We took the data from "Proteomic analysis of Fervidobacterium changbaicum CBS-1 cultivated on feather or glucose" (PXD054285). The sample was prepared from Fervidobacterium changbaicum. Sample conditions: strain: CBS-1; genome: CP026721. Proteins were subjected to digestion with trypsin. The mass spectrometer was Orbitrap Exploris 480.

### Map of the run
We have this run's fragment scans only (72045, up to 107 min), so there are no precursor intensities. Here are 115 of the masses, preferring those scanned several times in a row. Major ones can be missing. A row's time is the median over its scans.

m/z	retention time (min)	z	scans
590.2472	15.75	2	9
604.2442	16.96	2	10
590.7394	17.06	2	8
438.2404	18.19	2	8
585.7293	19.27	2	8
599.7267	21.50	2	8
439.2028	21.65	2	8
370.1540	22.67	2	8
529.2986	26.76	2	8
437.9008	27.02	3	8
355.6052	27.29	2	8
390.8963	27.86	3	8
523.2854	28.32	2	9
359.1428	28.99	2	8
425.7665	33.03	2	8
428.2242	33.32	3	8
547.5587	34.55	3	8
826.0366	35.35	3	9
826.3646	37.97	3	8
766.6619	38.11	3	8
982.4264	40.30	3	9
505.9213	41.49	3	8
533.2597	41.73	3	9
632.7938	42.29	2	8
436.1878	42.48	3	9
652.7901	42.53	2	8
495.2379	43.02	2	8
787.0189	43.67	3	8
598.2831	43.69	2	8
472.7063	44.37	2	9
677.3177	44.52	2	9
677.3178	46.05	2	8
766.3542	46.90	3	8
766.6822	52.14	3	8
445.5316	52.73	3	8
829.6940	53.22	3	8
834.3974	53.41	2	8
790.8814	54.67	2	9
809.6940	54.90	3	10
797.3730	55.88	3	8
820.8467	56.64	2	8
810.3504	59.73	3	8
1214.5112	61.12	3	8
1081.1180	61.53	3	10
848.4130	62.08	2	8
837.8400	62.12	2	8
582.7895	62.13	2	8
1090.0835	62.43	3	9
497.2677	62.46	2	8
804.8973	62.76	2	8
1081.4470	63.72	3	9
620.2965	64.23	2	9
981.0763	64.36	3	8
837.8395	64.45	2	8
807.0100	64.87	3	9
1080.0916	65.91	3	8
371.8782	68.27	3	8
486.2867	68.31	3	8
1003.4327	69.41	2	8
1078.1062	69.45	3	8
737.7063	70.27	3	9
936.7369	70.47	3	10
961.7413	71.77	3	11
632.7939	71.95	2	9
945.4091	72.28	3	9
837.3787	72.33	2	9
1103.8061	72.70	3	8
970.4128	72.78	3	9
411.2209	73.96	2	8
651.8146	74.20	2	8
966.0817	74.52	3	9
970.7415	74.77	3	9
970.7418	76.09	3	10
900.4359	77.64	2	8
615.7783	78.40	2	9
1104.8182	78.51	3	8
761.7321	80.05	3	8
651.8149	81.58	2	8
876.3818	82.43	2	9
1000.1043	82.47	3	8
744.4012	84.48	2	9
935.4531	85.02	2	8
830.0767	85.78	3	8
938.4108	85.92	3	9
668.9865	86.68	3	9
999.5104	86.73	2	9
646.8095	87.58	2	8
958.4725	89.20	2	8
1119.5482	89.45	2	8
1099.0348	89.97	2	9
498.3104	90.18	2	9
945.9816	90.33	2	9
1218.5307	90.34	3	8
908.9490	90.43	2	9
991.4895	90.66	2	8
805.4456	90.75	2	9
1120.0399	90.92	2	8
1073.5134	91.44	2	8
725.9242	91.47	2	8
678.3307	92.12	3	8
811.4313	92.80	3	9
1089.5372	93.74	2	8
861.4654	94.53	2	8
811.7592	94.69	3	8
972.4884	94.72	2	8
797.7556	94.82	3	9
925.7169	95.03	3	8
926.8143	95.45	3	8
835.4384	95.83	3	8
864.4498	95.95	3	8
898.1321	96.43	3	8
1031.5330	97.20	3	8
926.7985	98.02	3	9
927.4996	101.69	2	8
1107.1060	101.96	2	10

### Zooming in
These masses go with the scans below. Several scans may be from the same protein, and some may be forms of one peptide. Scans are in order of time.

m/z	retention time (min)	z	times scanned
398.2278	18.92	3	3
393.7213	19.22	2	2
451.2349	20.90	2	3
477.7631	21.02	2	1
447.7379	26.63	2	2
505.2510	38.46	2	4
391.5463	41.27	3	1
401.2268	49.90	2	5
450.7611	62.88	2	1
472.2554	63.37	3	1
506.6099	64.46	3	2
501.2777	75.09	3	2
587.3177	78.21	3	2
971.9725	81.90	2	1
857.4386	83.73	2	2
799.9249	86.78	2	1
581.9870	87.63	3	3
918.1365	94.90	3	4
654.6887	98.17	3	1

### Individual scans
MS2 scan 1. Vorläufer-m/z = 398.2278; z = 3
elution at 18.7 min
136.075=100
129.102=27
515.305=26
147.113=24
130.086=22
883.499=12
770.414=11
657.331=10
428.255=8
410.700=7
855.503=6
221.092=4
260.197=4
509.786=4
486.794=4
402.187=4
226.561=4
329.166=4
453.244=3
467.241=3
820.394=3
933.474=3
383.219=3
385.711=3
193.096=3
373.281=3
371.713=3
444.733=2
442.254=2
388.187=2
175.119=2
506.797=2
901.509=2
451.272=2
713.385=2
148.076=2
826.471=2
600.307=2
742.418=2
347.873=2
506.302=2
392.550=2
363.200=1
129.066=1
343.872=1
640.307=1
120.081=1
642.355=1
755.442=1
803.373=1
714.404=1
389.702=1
Ranked matches:
* YGAKREDLLK [near certain]
Source protein: Amidohydrolase (CBS1_09760, A0ABX5QU55)
Annotation: y1 = 147.113 | y2 = 260.197 | y3 = 373.281 | y7^2+ = 451.272 | y8^2+ = 486.794 | y9^2+ = 515.305 | y9^3+ = 343.872 | b2 = 221.092 | b7 = 820.394 | b7^2+ = 410.700 | b8 = 933.474 | b8^2+ = 467.241 | y1-H2O = 129.102 | y1-NH3 = 130.086 | y6-H2O = 755.442 | y9-H2O^2+ = 506.302 | y9-NH3^2+ = 506.797 | b7-NH3 = 803.373 | b7-NH3^2+ = 402.187 | a2 = 193.096 | precursor-NH3^3+ = 392.550 | internal-GA = 129.066 | imm(Y) = 136.075

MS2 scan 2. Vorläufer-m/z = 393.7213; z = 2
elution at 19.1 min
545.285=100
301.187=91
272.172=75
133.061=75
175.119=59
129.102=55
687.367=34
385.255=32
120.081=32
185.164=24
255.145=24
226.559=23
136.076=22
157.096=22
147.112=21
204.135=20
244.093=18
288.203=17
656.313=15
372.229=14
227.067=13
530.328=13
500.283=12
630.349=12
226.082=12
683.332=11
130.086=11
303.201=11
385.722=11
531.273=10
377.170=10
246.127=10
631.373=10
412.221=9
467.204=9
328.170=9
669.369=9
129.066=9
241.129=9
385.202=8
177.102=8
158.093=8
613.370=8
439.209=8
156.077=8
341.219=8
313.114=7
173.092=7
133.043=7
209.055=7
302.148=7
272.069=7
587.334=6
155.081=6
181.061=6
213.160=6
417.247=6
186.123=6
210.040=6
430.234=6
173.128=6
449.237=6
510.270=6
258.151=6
Ranked matches:
* VGSLEPGK [toss-up]
* VGSIEPGK [toss-up]
These differ only by I and L, which have the same mass.
Source protein: Amidohydrolase (CBS1_09760, A0ABX5QU55)
Annotation (best match): y1 = 147.112 | y2 = 204.135 | y3 = 301.187 | y4 = 430.234 | y6 = 630.349 | y7 = 687.367 | b2 = 157.096 | y1-NH3 = 130.086 | y2-H2O = 186.123 | y4-H2O = 412.221 | y7-H2O = 669.369 | a2 = 129.102 | precursor-NH3^2+ = 385.202

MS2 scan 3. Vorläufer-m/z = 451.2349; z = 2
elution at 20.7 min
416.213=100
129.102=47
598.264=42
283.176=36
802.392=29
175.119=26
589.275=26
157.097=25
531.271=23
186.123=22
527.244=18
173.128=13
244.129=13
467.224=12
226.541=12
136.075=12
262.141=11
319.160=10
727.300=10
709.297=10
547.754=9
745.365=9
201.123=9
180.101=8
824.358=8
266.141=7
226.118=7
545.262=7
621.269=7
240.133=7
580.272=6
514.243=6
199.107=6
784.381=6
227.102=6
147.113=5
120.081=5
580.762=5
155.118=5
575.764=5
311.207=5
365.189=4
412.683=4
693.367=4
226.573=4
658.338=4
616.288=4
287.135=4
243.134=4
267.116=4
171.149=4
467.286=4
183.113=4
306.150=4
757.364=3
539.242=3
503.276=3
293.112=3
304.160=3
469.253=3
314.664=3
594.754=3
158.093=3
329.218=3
Ranked matches:
* VGSIEPGKD [toss-up]
* VGSLEPGKD [toss-up]
These differ only by I and L, which have the same mass.
Source protein: Amidohydrolase (CBS1_09760, A0ABX5QU55)
Annotation (best match): y2 = 262.141 | y3 = 319.160 | y4 = 416.213 | y6 = 658.338 | y7 = 745.365 | y8 = 802.392 | b2 = 157.097 | b3 = 244.129 | y5-H2O = 527.244 | y8-H2O = 784.381 | b3-H2O = 226.118 | a2 = 129.102 | internal-PGK = 283.176

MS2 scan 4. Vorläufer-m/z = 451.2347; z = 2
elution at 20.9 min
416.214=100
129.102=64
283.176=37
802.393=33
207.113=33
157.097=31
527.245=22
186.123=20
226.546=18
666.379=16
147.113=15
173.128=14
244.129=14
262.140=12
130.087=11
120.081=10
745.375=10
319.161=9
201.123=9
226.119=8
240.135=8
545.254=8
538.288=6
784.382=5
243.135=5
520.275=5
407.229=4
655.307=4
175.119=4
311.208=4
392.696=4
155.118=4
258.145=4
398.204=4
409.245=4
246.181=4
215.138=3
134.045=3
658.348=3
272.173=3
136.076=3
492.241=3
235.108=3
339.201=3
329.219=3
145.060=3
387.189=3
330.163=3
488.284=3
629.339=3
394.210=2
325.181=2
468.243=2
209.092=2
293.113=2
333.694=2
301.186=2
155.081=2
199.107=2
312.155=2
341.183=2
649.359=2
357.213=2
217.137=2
Ranked matches:
* VGSIEPGKD [toss-up]
* VGSLEPGKD [toss-up]
These differ only by I and L, which have the same mass.
Source protein: Amidohydrolase (CBS1_09760, A0ABX5QU55)
Annotation (best match): y1 = 134.045 | y2 = 262.140 | y3 = 319.161 | y4 = 416.214 | y5 = 545.254 | y7 = 745.375 | y8 = 802.393 | b2 = 157.097 | b3 = 244.129 | b4 = 357.213 | y4-H2O = 398.204 | y5-H2O = 527.245 | y8-H2O = 784.382 | y8-H2O^2+ = 392.696 | b3-H2O = 226.119 | b4-H2O = 339.201 | b5-H2O = 468.243 | a2 = 129.102 | a4 = 329.219 | internal-GS = 145.060 | internal-PG = 155.081 | internal-SI-CO = 173.128 | internal-GK = 186.123 | internal-SI = 201.123 | internal-IE-CO = 215.138 | internal-GSI-H2O = 240.135 | internal-IE = 243.135 | internal-GSI = 258.145 | internal-PGK = 283.176 | internal-SIE-H2O = 312.155 | internal-SIE = 330.163 | internal-GSIE = 387.189

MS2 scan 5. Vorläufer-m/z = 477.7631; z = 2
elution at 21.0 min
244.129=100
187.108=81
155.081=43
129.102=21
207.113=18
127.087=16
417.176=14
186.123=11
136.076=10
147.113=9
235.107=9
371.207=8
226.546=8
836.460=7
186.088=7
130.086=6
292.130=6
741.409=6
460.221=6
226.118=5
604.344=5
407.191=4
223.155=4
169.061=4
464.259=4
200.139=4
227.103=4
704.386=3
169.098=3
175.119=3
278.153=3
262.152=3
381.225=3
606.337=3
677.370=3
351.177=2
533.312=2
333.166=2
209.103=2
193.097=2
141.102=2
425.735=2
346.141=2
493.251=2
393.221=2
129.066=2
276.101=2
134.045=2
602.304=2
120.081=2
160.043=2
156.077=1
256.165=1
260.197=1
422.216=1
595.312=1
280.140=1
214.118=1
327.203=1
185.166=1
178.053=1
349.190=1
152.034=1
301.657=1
Ranked matches:
* NVHAALAMK [very likely]
Source protein: Amidohydrolase (CBS1_09760, A0ABX5QU55)
Annotation: y1 = 147.113 | y2 = 278.153 | y3 = 349.190 | y5 = 533.312 | y6 = 604.344 | y7 = 741.409 | y7^2+ = 371.207 | b2 = 214.118 | b3 = 351.177 | b4 = 422.216 | b5 = 493.251 | b6 = 606.337 | b7 = 677.370 | y1-H2O = 129.102 | y1-NH3 = 130.086 | b3-H2O = 333.166 | a2 = 186.123

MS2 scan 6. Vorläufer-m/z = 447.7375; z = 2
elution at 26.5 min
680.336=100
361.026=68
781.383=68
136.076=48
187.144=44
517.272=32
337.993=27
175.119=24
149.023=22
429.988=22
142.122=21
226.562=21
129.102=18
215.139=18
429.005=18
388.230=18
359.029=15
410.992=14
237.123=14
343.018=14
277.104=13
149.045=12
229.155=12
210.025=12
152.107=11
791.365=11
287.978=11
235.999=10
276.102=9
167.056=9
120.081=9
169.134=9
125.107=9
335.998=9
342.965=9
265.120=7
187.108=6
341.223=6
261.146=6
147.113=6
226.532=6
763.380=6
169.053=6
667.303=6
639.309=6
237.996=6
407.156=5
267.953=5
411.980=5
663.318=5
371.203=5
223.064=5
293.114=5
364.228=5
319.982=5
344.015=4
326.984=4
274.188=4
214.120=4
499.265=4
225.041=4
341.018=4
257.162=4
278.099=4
Ranked matches:
* LTYENVR [near certain]
Source protein: Amidohydrolase (CBS1_09760, A0ABX5QU55)
Annotation: y1 = 175.119 | y2 = 274.188 | y3 = 388.230 | y4 = 517.272 | y5 = 680.336 | y6 = 781.383 | b2 = 215.139 | y2-NH3 = 257.162 | y3-NH3 = 371.203 | y4-H2O = 499.265 | y6-H2O = 763.380 | a2 = 187.144 | internal-NV = 214.120 | internal-TY-CO = 237.123 | internal-TY = 265.120 | internal-YE = 293.114 | internal-YEN = 407.156 | imm(Y) = 136.076

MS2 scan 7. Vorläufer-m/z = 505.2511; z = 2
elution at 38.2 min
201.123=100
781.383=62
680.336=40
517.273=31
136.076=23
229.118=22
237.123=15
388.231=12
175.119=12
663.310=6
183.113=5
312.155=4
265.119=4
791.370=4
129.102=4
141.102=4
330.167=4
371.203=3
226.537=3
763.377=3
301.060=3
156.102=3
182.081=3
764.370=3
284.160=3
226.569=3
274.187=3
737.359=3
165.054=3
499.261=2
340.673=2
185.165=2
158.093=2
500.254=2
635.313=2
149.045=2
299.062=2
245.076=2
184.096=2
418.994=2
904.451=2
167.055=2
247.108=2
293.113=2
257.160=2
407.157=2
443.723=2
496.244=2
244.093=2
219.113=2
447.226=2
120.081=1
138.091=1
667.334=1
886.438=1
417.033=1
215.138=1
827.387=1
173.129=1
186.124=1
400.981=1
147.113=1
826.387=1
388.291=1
Relative to scan 6, the neutral mass is about 115.03 Da heavier. The peaks in common include scan 6's y1, y2, y3, y4, y5 and y6. Moved by the same mass: that scan's b2 to 330.167 (b3 here).
Ranked matches:
* DLTYENVR [near certain]
Source protein: Amidohydrolase (CBS1_09760, A0ABX5QU55)
Annotation: y1 = 175.119 | y2 = 274.187 | y3 = 388.231 | y4 = 517.273 | y5 = 680.336 | y5^2+ = 340.673 | y6 = 781.383 | b2 = 229.118 | b3 = 330.167 | y1-NH3 = 158.093 | y2-NH3 = 257.160 | y3-NH3 = 371.203 | y4-H2O = 499.261 | y5-NH3 = 663.310 | y6-H2O = 763.377 | b3-H2O = 312.155 | a2 = 201.123 | precursor-H2O^2+ = 496.244 | internal-LT = 215.138 | internal-TY-CO = 237.123 | internal-EN = 244.093 | internal-TY-H2O = 247.108 | internal-TY = 265.119 | internal-YE = 293.113 | internal-YEN = 407.157 | imm(Y) = 136.076

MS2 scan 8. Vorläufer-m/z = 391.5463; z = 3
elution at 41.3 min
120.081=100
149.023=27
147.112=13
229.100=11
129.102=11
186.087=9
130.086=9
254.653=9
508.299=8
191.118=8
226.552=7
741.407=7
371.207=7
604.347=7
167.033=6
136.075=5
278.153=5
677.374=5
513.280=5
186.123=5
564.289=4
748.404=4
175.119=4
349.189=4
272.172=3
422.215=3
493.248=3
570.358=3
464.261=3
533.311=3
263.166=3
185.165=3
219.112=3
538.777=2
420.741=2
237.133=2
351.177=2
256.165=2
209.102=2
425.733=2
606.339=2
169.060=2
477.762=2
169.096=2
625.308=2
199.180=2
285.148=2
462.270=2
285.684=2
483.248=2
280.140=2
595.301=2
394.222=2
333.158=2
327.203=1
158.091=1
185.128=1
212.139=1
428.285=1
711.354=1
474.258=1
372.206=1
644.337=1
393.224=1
Compared with scan 5, this peptide measures about 218.11 Da heavier. Shared peaks include scan 5's y1, y2, y3, y5, y6, y7 and y7^2+. Shifted by that mass: scan 5's b5 to 711.354 (b7 here).
Ranked matches:
* FANVHAALAMK [near certain]
Source protein: Amidohydrolase (CBS1_09760, A0ABX5QU55)
Annotation: y1 = 147.112 | y2 = 278.153 | y3 = 349.189 | y4 = 462.270 | y5 = 533.311 | y6 = 604.347 | y7 = 741.407 | y7^2+ = 371.207 | y8^2+ = 420.741 | y9^2+ = 477.762 | y10^2+ = 513.280 | b2 = 219.112 | b3 = 333.158 | b5^2+ = 285.148 | b7 = 711.354 | y1-H2O = 129.102 | y1-NH3 = 130.086 | a2 = 191.118 | internal-AN-CO = 158.091 | internal-AL = 185.128 | internal-AN = 186.087 | internal-HA = 209.102 | internal-VH = 237.133 | internal-AAL = 256.165 | internal-HAA = 280.140 | internal-AALA = 327.203 | internal-NVH = 351.177 | internal-HAAL = 393.224 | internal-ANVH = 422.215 | imm(F) = 120.081

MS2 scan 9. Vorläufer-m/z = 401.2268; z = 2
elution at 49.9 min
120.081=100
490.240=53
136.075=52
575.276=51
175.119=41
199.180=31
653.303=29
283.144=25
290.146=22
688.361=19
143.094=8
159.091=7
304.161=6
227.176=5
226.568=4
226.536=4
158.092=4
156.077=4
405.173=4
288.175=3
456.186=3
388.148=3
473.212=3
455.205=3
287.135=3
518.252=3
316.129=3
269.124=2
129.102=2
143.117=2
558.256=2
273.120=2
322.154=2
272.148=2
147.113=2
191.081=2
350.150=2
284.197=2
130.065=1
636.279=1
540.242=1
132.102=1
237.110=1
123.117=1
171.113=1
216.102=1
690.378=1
Ranked matches:
* ILGIDDR [near certain]
Source protein: Amidohydrolase (CBS1_09760, A0ABX5QU55)
Annotation: y1 = 175.119 | y2 = 290.146 | y3 = 405.173 | y4 = 518.252 | y5 = 575.276 | y6 = 688.361 | b2 = 227.176 | b3 = 284.197 | y1-NH3 = 158.092 | y2-NH3 = 273.120 | y3-NH3 = 388.148 | y5-NH3 = 558.256 | a2 = 199.180

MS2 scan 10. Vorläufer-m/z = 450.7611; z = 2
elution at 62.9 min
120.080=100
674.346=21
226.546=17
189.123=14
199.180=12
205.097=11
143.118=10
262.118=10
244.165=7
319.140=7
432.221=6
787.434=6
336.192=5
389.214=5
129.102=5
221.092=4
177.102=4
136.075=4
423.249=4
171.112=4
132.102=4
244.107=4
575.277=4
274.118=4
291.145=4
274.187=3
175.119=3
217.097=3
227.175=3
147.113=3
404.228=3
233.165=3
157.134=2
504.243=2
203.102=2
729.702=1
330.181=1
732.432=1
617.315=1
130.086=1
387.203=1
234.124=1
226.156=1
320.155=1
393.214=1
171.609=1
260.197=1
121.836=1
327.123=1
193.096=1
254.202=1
Against scan 9, the neutral mass is about 99.07 Da heavier. The peaks in common include that scan's b2. Moved by the same mass: that scan's y1 to 274.187 (y2 here), y2 to 389.214 (y3 here), y3 to 504.243 (y4 here), y5 to 674.346 (y6 here), y6 to 787.434 (y7 here).
Ranked matches:
* ILGIDDRV [near certain]
Source protein: Amidohydrolase (CBS1_09760, A0ABX5QU55)
Annotation: y2 = 274.187 | y3 = 389.214 | y4 = 504.243 | y6 = 674.346 | y7 = 787.434 | b2 = 227.175 | a2 = 199.180

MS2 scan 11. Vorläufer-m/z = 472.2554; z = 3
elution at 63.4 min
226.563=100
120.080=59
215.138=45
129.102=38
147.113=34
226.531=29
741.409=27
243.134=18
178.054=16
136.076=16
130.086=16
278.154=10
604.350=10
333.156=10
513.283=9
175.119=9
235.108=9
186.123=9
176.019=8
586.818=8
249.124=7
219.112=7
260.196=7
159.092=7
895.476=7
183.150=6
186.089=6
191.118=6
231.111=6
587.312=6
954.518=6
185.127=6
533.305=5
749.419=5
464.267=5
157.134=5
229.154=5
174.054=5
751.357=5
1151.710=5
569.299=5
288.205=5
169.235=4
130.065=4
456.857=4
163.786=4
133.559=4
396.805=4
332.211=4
Against scan 8, the neutral mass is about 242.13 Da heavier. Recurring here: that scan's y1, y2, y5, y6, y7 and y10^2+.
Ranked matches:
* LEFANVHAALAMK [near certain]
Source protein: Amidohydrolase (CBS1_09760, A0ABX5QU55)
Annotation: y1 = 147.113 | y2 = 278.154 | y5 = 533.305 | y6 = 604.350 | y7 = 741.409 | y9 = 954.518 | y10^2+ = 513.283 | y11^2+ = 586.818 | b2 = 243.134 | y1-H2O = 129.102 | y1-NH3 = 130.086 | a2 = 215.138 | internal-AL-CO = 157.134 | internal-AL = 185.127 | internal-AN = 186.089 | internal-FA-CO = 191.118 | internal-FA = 219.112 | internal-FAN = 333.156 | imm(F) = 120.080

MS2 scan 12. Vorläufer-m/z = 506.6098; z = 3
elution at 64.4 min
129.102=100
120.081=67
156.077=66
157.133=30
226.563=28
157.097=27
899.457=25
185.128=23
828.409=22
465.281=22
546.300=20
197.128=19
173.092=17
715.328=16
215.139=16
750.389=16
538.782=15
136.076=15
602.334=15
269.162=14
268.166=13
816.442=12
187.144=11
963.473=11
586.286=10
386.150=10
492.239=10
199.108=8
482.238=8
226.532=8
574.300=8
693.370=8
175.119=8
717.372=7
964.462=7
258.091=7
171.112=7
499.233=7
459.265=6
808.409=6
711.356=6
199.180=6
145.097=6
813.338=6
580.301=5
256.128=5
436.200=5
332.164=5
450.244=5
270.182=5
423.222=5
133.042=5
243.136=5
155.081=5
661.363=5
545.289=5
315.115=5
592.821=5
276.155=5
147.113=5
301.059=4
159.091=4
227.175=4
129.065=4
Ranked matches:
* GVLTAIM[Oxidation]VDHPVIH [near certain]
Source protein: Amidohydrolase (CBS1_09760, A0ABX5QU55)
Annotation: y1 = 156.077 | y2 = 269.162 | y4 = 465.281 | y5 = 602.334 | y6 = 717.372 | y7 = 816.442 | y8 = 963.473 | y8^2+ = 482.238 | y9^2+ = 538.782 | y10^2+ = 574.300 | b2 = 157.097 | b3 = 270.182 | y8-CH4SO^2+ = 450.244 | a2 = 129.102 | internal-AIM[Oxidation] = 332.164

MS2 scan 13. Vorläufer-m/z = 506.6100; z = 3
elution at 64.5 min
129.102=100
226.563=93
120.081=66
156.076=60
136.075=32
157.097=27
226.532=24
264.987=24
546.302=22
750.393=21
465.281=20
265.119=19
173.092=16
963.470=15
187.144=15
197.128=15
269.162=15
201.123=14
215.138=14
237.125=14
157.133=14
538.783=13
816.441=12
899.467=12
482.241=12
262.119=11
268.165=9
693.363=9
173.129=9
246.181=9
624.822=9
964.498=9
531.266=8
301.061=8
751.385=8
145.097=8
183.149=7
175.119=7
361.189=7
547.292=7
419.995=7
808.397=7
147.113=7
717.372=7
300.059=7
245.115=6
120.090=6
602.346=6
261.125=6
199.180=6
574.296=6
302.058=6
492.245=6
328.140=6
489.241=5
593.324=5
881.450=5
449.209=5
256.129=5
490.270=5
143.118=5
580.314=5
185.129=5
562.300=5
Same precursor as scan 12 and at about the same time. Recurring here: scan 12's y4, y5, y6, y7, y8, y8^2+, y9^2+ and y10^2+.
Ranked matches:
* GVLTAIM[Oxidation]VDHPVIH [near certain]
Source protein: Amidohydrolase (CBS1_09760, A0ABX5QU55)
Annotation: y1 = 156.076 | y2 = 269.162 | y4 = 465.281 | y5 = 602.346 | y6 = 717.372 | y7 = 816.441 | y8 = 963.470 | y8^2+ = 482.241 | y9^2+ = 538.783 | y10^2+ = 574.296 | y11^2+ = 624.822 | b2 = 157.097 | a2 = 129.102

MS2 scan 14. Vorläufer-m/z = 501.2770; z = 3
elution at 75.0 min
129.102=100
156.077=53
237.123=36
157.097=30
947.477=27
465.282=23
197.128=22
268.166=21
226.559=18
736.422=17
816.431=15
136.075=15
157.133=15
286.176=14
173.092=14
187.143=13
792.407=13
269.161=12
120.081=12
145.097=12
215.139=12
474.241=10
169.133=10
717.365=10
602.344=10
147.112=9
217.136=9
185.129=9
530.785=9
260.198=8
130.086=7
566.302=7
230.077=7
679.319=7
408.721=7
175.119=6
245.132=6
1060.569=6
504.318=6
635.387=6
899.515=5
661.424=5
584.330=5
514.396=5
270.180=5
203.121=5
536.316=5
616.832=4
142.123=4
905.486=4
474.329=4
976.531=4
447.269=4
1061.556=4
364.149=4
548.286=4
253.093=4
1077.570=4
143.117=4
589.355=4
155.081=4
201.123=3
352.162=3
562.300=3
Against scan 12, this peptide measures about 16.00 Da lighter. Shared peaks include scan 12's b2, b3, y1, y2, y4, y5, y6 and y7. Shifted by that mass, divided by the ion's charge: scan 12's y8 to 947.477, y8^2+ to 474.241, y9^2+ to 530.785, y10^2+ to 566.302.
Ranked matches:
* GVLTAIMVDHPVIH [near certain]
Source protein: Amidohydrolase (CBS1_09760, A0ABX5QU55)
Annotation: y1 = 156.077 | y2 = 269.161 | y4 = 465.282 | y5 = 602.344 | y6 = 717.365 | y7 = 816.431 | y7^2+ = 408.721 | y8 = 947.477 | y8^2+ = 474.241 | y9 = 1060.569 | y9^2+ = 530.785 | y10^2+ = 566.302 | y11^2+ = 616.832 | b2 = 157.097 | b3 = 270.180 | y4-H2O = 447.269 | a2 = 129.102 | internal-TA-CO = 145.097 | internal-TA-H2O = 155.081 | internal-AI-CO = 157.133 | internal-PV-CO = 169.133 | internal-TA = 173.092 | internal-AI = 185.129 | internal-LT-CO = 187.143 | internal-PV = 197.128 | internal-LT = 215.139 | internal-IM-CO = 217.136 | internal-IM = 245.132 | internal-DH = 253.093 | internal-LTA-H2O = 268.166 | internal-LTA = 286.176 | internal-VDH = 352.162

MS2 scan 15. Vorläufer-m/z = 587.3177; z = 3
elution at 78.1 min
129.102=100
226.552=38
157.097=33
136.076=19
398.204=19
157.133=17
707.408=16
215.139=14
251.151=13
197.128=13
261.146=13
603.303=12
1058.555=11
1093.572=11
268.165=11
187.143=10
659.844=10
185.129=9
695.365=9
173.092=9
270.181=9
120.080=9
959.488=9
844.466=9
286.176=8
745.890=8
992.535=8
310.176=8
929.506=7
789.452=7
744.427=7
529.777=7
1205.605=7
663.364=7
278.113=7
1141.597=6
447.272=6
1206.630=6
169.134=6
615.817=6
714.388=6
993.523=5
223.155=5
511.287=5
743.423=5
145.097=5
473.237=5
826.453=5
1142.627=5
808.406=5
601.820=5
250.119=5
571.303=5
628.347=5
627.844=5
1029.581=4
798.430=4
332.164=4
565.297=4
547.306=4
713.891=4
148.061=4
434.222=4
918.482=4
Relative to scan 13, the neutral mass is about 242.12 Da heavier. The peaks in common include that scan's b2. Shifted by that mass: scan 13's y1 to 398.204 (y3 here), y2 to 511.287 (y4 here), y4 to 707.408 (y6 here), y5 to 844.466 (y7 here), y6 to 959.488 (y8 here).
Ranked matches:
* GVLTAIM[Oxidation]VDHPVIHLE [near certain]
Source protein: Amidohydrolase (CBS1_09760, A0ABX5QU55)
Annotation: y1 = 148.061 | y2 = 261.146 | y3 = 398.204 | y4 = 511.287 | y6 = 707.408 | y7 = 844.466 | y8 = 959.488 | y9 = 1058.555 | y10 = 1205.605 | y10^2+ = 603.303 | y11^2+ = 659.844 | y12^2+ = 695.365 | y13^2+ = 745.890 | b2 = 157.097 | b3 = 270.181 | y7-H2O = 826.453 | y10-CH4SO = 1141.597 | y10-CH4SO^2+ = 571.303 | y11-CH4SO^2+ = 627.844 | y12-CH4SO^2+ = 663.364 | y13-CH4SO^2+ = 713.891 | a2 = 129.102 | internal-TA-CO = 145.097 | internal-AI-CO = 157.133 | internal-PV-CO = 169.134 | internal-TA = 173.092 | internal-AI = 185.129 | internal-LT-CO = 187.143 | internal-PV = 197.128 | internal-LT = 215.139 | internal-IH-CO = 223.155 | internal-IH = 251.151 | internal-LTA-H2O = 268.165 | internal-LTA = 286.176 | internal-AIM[Oxidation] = 332.164 | internal-HPVI = 447.272 | y11-CH4SO^2+ isotope = 628.347 | y13-CH4SO^2+ isotope = 714.388

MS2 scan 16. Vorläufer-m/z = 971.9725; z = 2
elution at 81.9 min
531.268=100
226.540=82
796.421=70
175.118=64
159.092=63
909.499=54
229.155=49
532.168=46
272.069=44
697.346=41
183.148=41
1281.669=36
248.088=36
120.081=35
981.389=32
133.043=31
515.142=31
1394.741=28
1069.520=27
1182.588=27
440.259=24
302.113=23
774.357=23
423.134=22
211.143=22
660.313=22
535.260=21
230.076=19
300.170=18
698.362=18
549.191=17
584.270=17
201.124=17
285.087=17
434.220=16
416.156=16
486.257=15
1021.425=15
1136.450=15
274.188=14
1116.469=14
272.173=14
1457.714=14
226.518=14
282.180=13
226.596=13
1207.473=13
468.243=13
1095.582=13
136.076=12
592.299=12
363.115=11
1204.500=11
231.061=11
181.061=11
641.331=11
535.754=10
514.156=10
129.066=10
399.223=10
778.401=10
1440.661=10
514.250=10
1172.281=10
Ranked matches:
* VGSLEPGKDADIVIWDND [very likely]
Source protein: Amidohydrolase (CBS1_09760, A0ABX5QU55)
Annotation: y2 = 248.088 | y3 = 363.115 | y4 = 549.191 | y13 = 1457.714 | b5 = 486.257 | b11 = 1069.520 | b11^2+ = 535.260 | b12 = 1182.588 | b13 = 1281.669 | b13^2+ = 641.331 | b14 = 1394.741 | y2-H2O = 230.076 | y2-NH3 = 231.061 | y4-NH3 = 532.168 | y13-NH3 = 1440.661 | b5-H2O = 468.243 | internal-ADIV = 399.223 | internal-WDN = 416.156 | internal-PGKDAD = 584.270 | imm(W) = 159.092

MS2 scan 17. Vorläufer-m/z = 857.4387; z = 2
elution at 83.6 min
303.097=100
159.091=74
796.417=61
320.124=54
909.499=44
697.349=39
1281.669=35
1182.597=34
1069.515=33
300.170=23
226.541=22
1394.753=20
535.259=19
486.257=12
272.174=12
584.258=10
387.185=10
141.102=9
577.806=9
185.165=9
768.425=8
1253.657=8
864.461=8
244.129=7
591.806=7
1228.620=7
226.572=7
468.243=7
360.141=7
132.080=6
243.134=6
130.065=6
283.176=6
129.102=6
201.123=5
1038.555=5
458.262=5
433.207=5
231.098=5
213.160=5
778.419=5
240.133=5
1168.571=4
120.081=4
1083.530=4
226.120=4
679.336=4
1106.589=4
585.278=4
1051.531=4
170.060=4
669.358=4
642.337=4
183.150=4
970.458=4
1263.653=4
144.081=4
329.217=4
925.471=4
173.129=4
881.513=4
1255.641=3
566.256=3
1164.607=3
Against scan 16, the neutral mass is about 229.07 Da lighter. Shared peaks include scan 16's b5, b11, b11^2+, b12, b13 and b14. Shifted by that mass: that scan's y4 to 320.124 (y2 here), y13 to 1228.620 (y11 here).
Ranked matches:
* VGSLEPGKDADIVIWD [near certain]
Source protein: Amidohydrolase (CBS1_09760, A0ABX5QU55)
Annotation: y2 = 320.124 | y3 = 433.207 | y11 = 1228.620 | y12^2+ = 679.336 | b3 = 244.129 | b5 = 486.257 | b8 = 768.425 | b11 = 1069.515 | b11^2+ = 535.259 | b12 = 1182.597 | b12^2+ = 591.806 | b13 = 1281.669 | b14 = 1394.753 | b3-H2O = 226.120 | b5-H2O = 468.243 | b13-H2O = 1263.653 | a2 = 129.102 | a5 = 458.262 | internal-SL-CO = 173.129 | internal-IV-CO = 185.165 | internal-SL = 201.123 | internal-IV = 213.160 | internal-LE = 243.134 | internal-IW-CO = 272.174 | internal-PGK = 283.176 | internal-IW = 300.170 | internal-GSLE = 387.185 | imm(W) = 159.091

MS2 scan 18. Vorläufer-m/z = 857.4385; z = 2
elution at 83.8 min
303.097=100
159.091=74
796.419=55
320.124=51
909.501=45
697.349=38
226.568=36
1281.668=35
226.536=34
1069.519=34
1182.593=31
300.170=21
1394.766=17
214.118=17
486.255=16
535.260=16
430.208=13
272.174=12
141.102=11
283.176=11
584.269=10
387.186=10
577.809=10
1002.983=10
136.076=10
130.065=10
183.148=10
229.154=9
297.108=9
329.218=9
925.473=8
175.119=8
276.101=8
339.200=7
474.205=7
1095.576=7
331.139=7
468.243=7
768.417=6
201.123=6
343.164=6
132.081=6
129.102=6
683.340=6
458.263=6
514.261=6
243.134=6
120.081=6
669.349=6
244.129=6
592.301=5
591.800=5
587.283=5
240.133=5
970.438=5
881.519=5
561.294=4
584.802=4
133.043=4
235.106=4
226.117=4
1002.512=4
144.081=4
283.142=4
The same precursor as scan 17 and at about the same time. Recurring here: that scan's b8, b11, b11^2+, b12, b12^2+, b13, b14 and y2.
Ranked matches:
* VGSLEPGKDADIVIWD [very likely]
Source protein: Amidohydrolase (CBS1_09760, A0ABX5QU55)
Annotation: y2 = 320.124 | b3 = 244.129 | b5 = 486.255 | b8 = 768.417 | b11 = 1069.519 | b11^2+ = 535.260 | b12 = 1182.593 | b12^2+ = 591.800 | b13 = 1281.668 | b14 = 1394.766 | y4-H2O = 514.261 | b3-H2O = 226.117 | b4-H2O = 339.200 | b5-H2O = 468.243 | a2 = 129.102 | a5 = 458.263 | internal-PGK = 283.176 | internal-GSLE = 387.186 | internal-PGKDAD = 584.269 | imm(W) = 159.091 | b12^2+ isotope = 592.301

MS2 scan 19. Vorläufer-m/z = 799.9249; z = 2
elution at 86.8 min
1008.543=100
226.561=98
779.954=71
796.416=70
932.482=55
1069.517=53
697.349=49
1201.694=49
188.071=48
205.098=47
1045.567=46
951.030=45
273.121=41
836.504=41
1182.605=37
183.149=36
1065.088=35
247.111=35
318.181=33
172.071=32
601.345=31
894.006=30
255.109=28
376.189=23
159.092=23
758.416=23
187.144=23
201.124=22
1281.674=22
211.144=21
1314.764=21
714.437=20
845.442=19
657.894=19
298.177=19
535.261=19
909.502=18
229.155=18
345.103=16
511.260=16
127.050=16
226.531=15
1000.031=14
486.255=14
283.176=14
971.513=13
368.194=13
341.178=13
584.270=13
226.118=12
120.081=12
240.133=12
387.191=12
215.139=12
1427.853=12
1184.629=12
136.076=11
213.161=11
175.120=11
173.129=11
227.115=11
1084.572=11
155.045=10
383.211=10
Relative to scan 18, this peptide measures about 115.03 Da lighter. Recurring here: scan 18's b5, b11, b11^2+, b12 and b13. Shifted by that mass: scan 18's y2 to 205.098 (y1 here).
Ranked matches:
* VGSLEPGKDADIVIW [very likely]
Source protein: Amidohydrolase (CBS1_09760, A0ABX5QU55)
Annotation: y1 = 205.098 | y2 = 318.181 | b5 = 486.255 | b11 = 1069.517 | b11^2+ = 535.261 | b12 = 1182.605 | b13 = 1281.674 | b3-H2O = 226.118 | imm(W) = 159.092

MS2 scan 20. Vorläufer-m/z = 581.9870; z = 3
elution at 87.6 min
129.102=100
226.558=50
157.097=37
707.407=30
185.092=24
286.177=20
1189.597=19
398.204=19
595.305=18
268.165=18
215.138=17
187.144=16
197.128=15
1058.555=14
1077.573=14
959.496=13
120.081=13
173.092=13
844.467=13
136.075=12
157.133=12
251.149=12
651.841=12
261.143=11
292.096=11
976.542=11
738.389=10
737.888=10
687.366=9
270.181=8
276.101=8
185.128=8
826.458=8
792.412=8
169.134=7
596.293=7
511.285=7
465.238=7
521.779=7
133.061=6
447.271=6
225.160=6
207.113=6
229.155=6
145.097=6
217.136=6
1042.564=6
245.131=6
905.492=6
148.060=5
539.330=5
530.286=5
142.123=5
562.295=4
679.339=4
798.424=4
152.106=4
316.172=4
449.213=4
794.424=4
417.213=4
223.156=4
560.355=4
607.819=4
Relative to scan 15, this peptide measures about 15.99 Da lighter. The peaks in common include scan 15's y1, y2, y3, y4, y6, y7, y8 and y9. Moved by the same mass, divided by the ion's charge: that scan's y10 to 1189.597, y10^2+ to 595.305, y11^2+ to 651.841, y12^2+ to 687.366, y13^2+ to 737.888.
Ranked matches:
* GVLTAIMVDHPVIHLE [near certain]
Source protein: Amidohydrolase (CBS1_09760, A0ABX5QU55)
Annotation: y1 = 148.060 | y2 = 261.143 | y3 = 398.204 | y4 = 511.285 | y6 = 707.407 | y7 = 844.467 | y8 = 959.496 | y9 = 1058.555 | y10 = 1189.597 | y10^2+ = 595.305 | y11^2+ = 651.841 | y12^2+ = 687.366 | y13^2+ = 737.888 | y14^2+ = 794.424 | b2 = 157.097 | b3 = 270.181 | y7-H2O = 826.458 | a2 = 129.102 | internal-TA-CO = 145.097 | internal-AI-CO = 157.133 | internal-PV-CO = 169.134 | internal-TA = 173.092 | internal-AI = 185.128 | internal-LT-CO = 187.144 | internal-PV = 197.128 | internal-LT = 215.138 | internal-IM-CO = 217.136 | internal-IH-CO = 223.156 | internal-IM = 245.131 | internal-IH = 251.149 | internal-LTA-H2O = 268.165 | internal-LTA = 286.177 | internal-TAIM = 417.213 | internal-HPVI = 447.271 | internal-VDHP = 449.213 | internal-PVIHL = 560.355 | y13^2+ isotope = 738.389

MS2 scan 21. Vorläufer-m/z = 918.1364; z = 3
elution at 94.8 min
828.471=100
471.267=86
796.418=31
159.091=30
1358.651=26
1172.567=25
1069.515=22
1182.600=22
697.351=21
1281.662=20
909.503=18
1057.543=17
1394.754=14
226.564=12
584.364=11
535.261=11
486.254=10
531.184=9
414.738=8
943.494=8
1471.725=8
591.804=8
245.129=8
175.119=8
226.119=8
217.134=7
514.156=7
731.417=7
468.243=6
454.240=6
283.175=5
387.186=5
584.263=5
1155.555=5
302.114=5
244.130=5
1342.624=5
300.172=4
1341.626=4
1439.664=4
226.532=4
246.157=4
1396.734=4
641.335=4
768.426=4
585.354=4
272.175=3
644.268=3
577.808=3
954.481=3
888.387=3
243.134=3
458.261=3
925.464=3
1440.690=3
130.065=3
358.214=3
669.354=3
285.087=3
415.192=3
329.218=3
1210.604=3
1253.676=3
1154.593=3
Compared with scan 16, this peptide measures about 809.46 Da heavier. Recurring here: that scan's b5, b11, b11^2+, b12, b13, b13^2+ and b14. Moved by the same mass: scan 16's y2 to 1057.543 (y9 here), y3 to 1172.567 (y10 here), y4 to 1358.651 (y11 here).
Ranked matches:
* VGSLEPGKDADIVIWDNDPFLPQAR [near certain]
Source protein: Amidohydrolase (CBS1_09760, A0ABX5QU55)
Annotation: y1 = 175.119 | y2 = 246.157 | y4 = 471.267 | y6 = 731.417 | y7 = 828.471 | y7^2+ = 414.738 | y8 = 943.494 | y9 = 1057.543 | y10 = 1172.567 | y11 = 1358.651 | y12 = 1471.725 | b3 = 244.130 | b5 = 486.254 | b8 = 768.426 | b10 = 954.481 | b11 = 1069.515 | b11^2+ = 535.261 | b12 = 1182.600 | b12^2+ = 591.804 | b13 = 1281.662 | b13^2+ = 641.335 | b14 = 1394.754 | y4-NH3 = 454.240 | y10-NH3 = 1155.555 | y11-NH3 = 1341.626 | b3-H2O = 226.119 | b5-H2O = 468.243 | a5 = 458.261 | a13 = 1253.676 | internal-PF-CO = 217.134 | internal-LE = 243.134 | internal-PF = 245.129 | internal-IW-CO = 272.175 | internal-PGK = 283.175 | internal-IW = 300.172 | internal-WD = 302.114 | internal-PFL = 358.214 | internal-GSLE = 387.186 | internal-WDND = 531.184 | internal-PGKDAD = 584.263 | imm(W) = 159.091 | y11-NH3 isotope = 1342.624

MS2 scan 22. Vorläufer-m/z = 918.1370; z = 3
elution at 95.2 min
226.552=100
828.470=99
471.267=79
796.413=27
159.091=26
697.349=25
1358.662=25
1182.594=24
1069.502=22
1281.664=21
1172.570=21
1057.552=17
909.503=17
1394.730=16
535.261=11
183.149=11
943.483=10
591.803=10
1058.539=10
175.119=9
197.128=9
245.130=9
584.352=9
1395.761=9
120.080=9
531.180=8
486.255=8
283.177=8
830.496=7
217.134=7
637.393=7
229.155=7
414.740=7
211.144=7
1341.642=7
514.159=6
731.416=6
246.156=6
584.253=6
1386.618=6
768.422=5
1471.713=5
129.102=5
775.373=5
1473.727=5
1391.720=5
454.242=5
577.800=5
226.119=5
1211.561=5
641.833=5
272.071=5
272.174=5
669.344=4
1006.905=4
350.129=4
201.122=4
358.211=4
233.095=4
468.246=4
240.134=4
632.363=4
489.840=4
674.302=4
Same precursor as scan 21 and at about the same time. The peaks in common include that scan's y6, y7, y7^2+, y8, y9, y10, y11 and y12.
Ranked matches:
* VGSLEPGKDADIVIWDNDPFLPQAR [near certain]
Source protein: Amidohydrolase (CBS1_09760, A0ABX5QU55)
Annotation: y1 = 175.119 | y2 = 246.156 | y4 = 471.267 | y5 = 584.352 | y6 = 731.416 | y7 = 828.470 | y7^2+ = 414.740 | y8 = 943.483 | y9 = 1057.552 | y10 = 1172.570 | y11 = 1358.662 | y12 = 1471.713 | b5 = 486.255 | b8 = 768.422 | b11 = 1069.502 | b11^2+ = 535.261 | b12 = 1182.594 | b12^2+ = 591.803 | b13 = 1281.664 | b14 = 1394.730 | y4-NH3 = 454.242 | b3-H2O = 226.119 | b5-H2O = 468.246 | a2 = 129.102 | internal-LP-CO = 183.149 | internal-SL = 201.122 | internal-LP = 211.144 | internal-PF-CO = 217.134 | internal-PF = 245.130 | internal-PGK = 283.177 | internal-PFL = 358.211 | internal-WDND = 531.180 | imm(F) = 120.080 | imm(W) = 159.091

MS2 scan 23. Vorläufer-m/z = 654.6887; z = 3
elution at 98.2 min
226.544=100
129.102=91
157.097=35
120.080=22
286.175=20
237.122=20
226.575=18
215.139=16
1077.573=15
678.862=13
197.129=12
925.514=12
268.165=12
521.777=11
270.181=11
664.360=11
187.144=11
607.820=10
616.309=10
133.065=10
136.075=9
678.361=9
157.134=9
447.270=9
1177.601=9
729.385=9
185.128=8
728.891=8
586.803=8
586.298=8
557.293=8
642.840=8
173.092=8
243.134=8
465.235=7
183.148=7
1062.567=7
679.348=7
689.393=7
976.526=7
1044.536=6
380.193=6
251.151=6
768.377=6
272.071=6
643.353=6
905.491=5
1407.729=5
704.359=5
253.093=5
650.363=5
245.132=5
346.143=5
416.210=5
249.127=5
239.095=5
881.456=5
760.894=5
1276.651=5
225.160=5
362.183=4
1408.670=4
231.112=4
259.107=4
Relative to scan 20, this peptide measures about 218.11 Da heavier. The peaks in common include that scan's b2 and b3. Moved by the same mass: scan 20's y3 to 616.309 (y5 here), y4 to 729.385 (y6 here), y6 to 925.514 (y8 here), y7 to 1062.567 (y9 here), y8 to 1177.601 (y10 here).
Ranked matches:
* GVLTAIMVDHPVIHLEFA [near certain]
Source protein: Amidohydrolase (CBS1_09760, A0ABX5QU55)
Annotation: y2 = 237.122 | y5 = 616.309 | y6 = 729.385 | y8 = 925.514 | y9 = 1062.567 | y10 = 1177.601 | y11 = 1276.651 | y12 = 1407.729 | y12^2+ = 704.359 | y13^2+ = 760.894 | b2 = 157.097 | b3 = 270.181 | a2 = 129.102 | internal-LTA-H2O = 268.165 | internal-LTA = 286.175 | internal-MVD = 346.143 | internal-HLE-H2O = 362.183 | internal-HLE = 380.193 | internal-HPVI = 447.270 | internal-PVIHLE = 689.393 | imm(F) = 120.080

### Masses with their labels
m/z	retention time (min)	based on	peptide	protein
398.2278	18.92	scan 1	YGAKREDLLK	Amidohydrolase (A0ABX5QU55)
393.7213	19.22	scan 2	VGSLEPGK (I or L uncertain)	Amidohydrolase (A0ABX5QU55)
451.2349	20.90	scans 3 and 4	VGSIEPGKD (I or L uncertain)	Amidohydrolase (A0ABX5QU55)
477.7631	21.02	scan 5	NVHAALAMK	Amidohydrolase (A0ABX5QU55)
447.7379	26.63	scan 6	LTYENVR	Amidohydrolase (A0ABX5QU55)
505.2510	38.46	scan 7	DLTYENVR	Amidohydrolase (A0ABX5QU55)
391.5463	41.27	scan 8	FANVHAALAMK	Amidohydrolase (A0ABX5QU55)
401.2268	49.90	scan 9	ILGIDDR	Amidohydrolase (A0ABX5QU55)
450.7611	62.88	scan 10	ILGIDDRV	Amidohydrolase (A0ABX5QU55)
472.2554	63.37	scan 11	LEFANVHAALAMK	Amidohydrolase (A0ABX5QU55)
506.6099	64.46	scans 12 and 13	GVLTAIM[Oxidation]VDHPVIH	Amidohydrolase (A0ABX5QU55)
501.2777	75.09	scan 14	GVLTAIMVDHPVIH	Amidohydrolase (A0ABX5QU55)
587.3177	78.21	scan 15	GVLTAIM[Oxidation]VDHPVIHLE	Amidohydrolase (A0ABX5QU55)
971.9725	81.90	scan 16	VGSLEPGKDADIVIWDND	Amidohydrolase (A0ABX5QU55)
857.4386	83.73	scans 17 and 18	VGSLEPGKDADIVIWD	Amidohydrolase (A0ABX5QU55)
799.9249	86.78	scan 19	VGSLEPGKDADIVIW	Amidohydrolase (A0ABX5QU55)
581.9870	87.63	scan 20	GVLTAIMVDHPVIHLE	Amidohydrolase (A0ABX5QU55)
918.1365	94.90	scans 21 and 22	VGSLEPGKDADIVIWDNDPFLPQAR	Amidohydrolase (A0ABX5QU55)
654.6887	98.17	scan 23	GVLTAIMVDHPVIHLEFA	Amidohydrolase (A0ABX5QU55)

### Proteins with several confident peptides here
- Scans 1, 2, 3, 4, 5, 6, 7, 8, 9, 10, 11, 12, 13, 14, 15, 16, 17, 18, 19, 20, 21, 22 and 23: 17 peptides of Amidohydrolase (CBS1_09760, A0ABX5QU55). These scans cover residues 281-288, 294-330 and 339-370 of its 395 residues.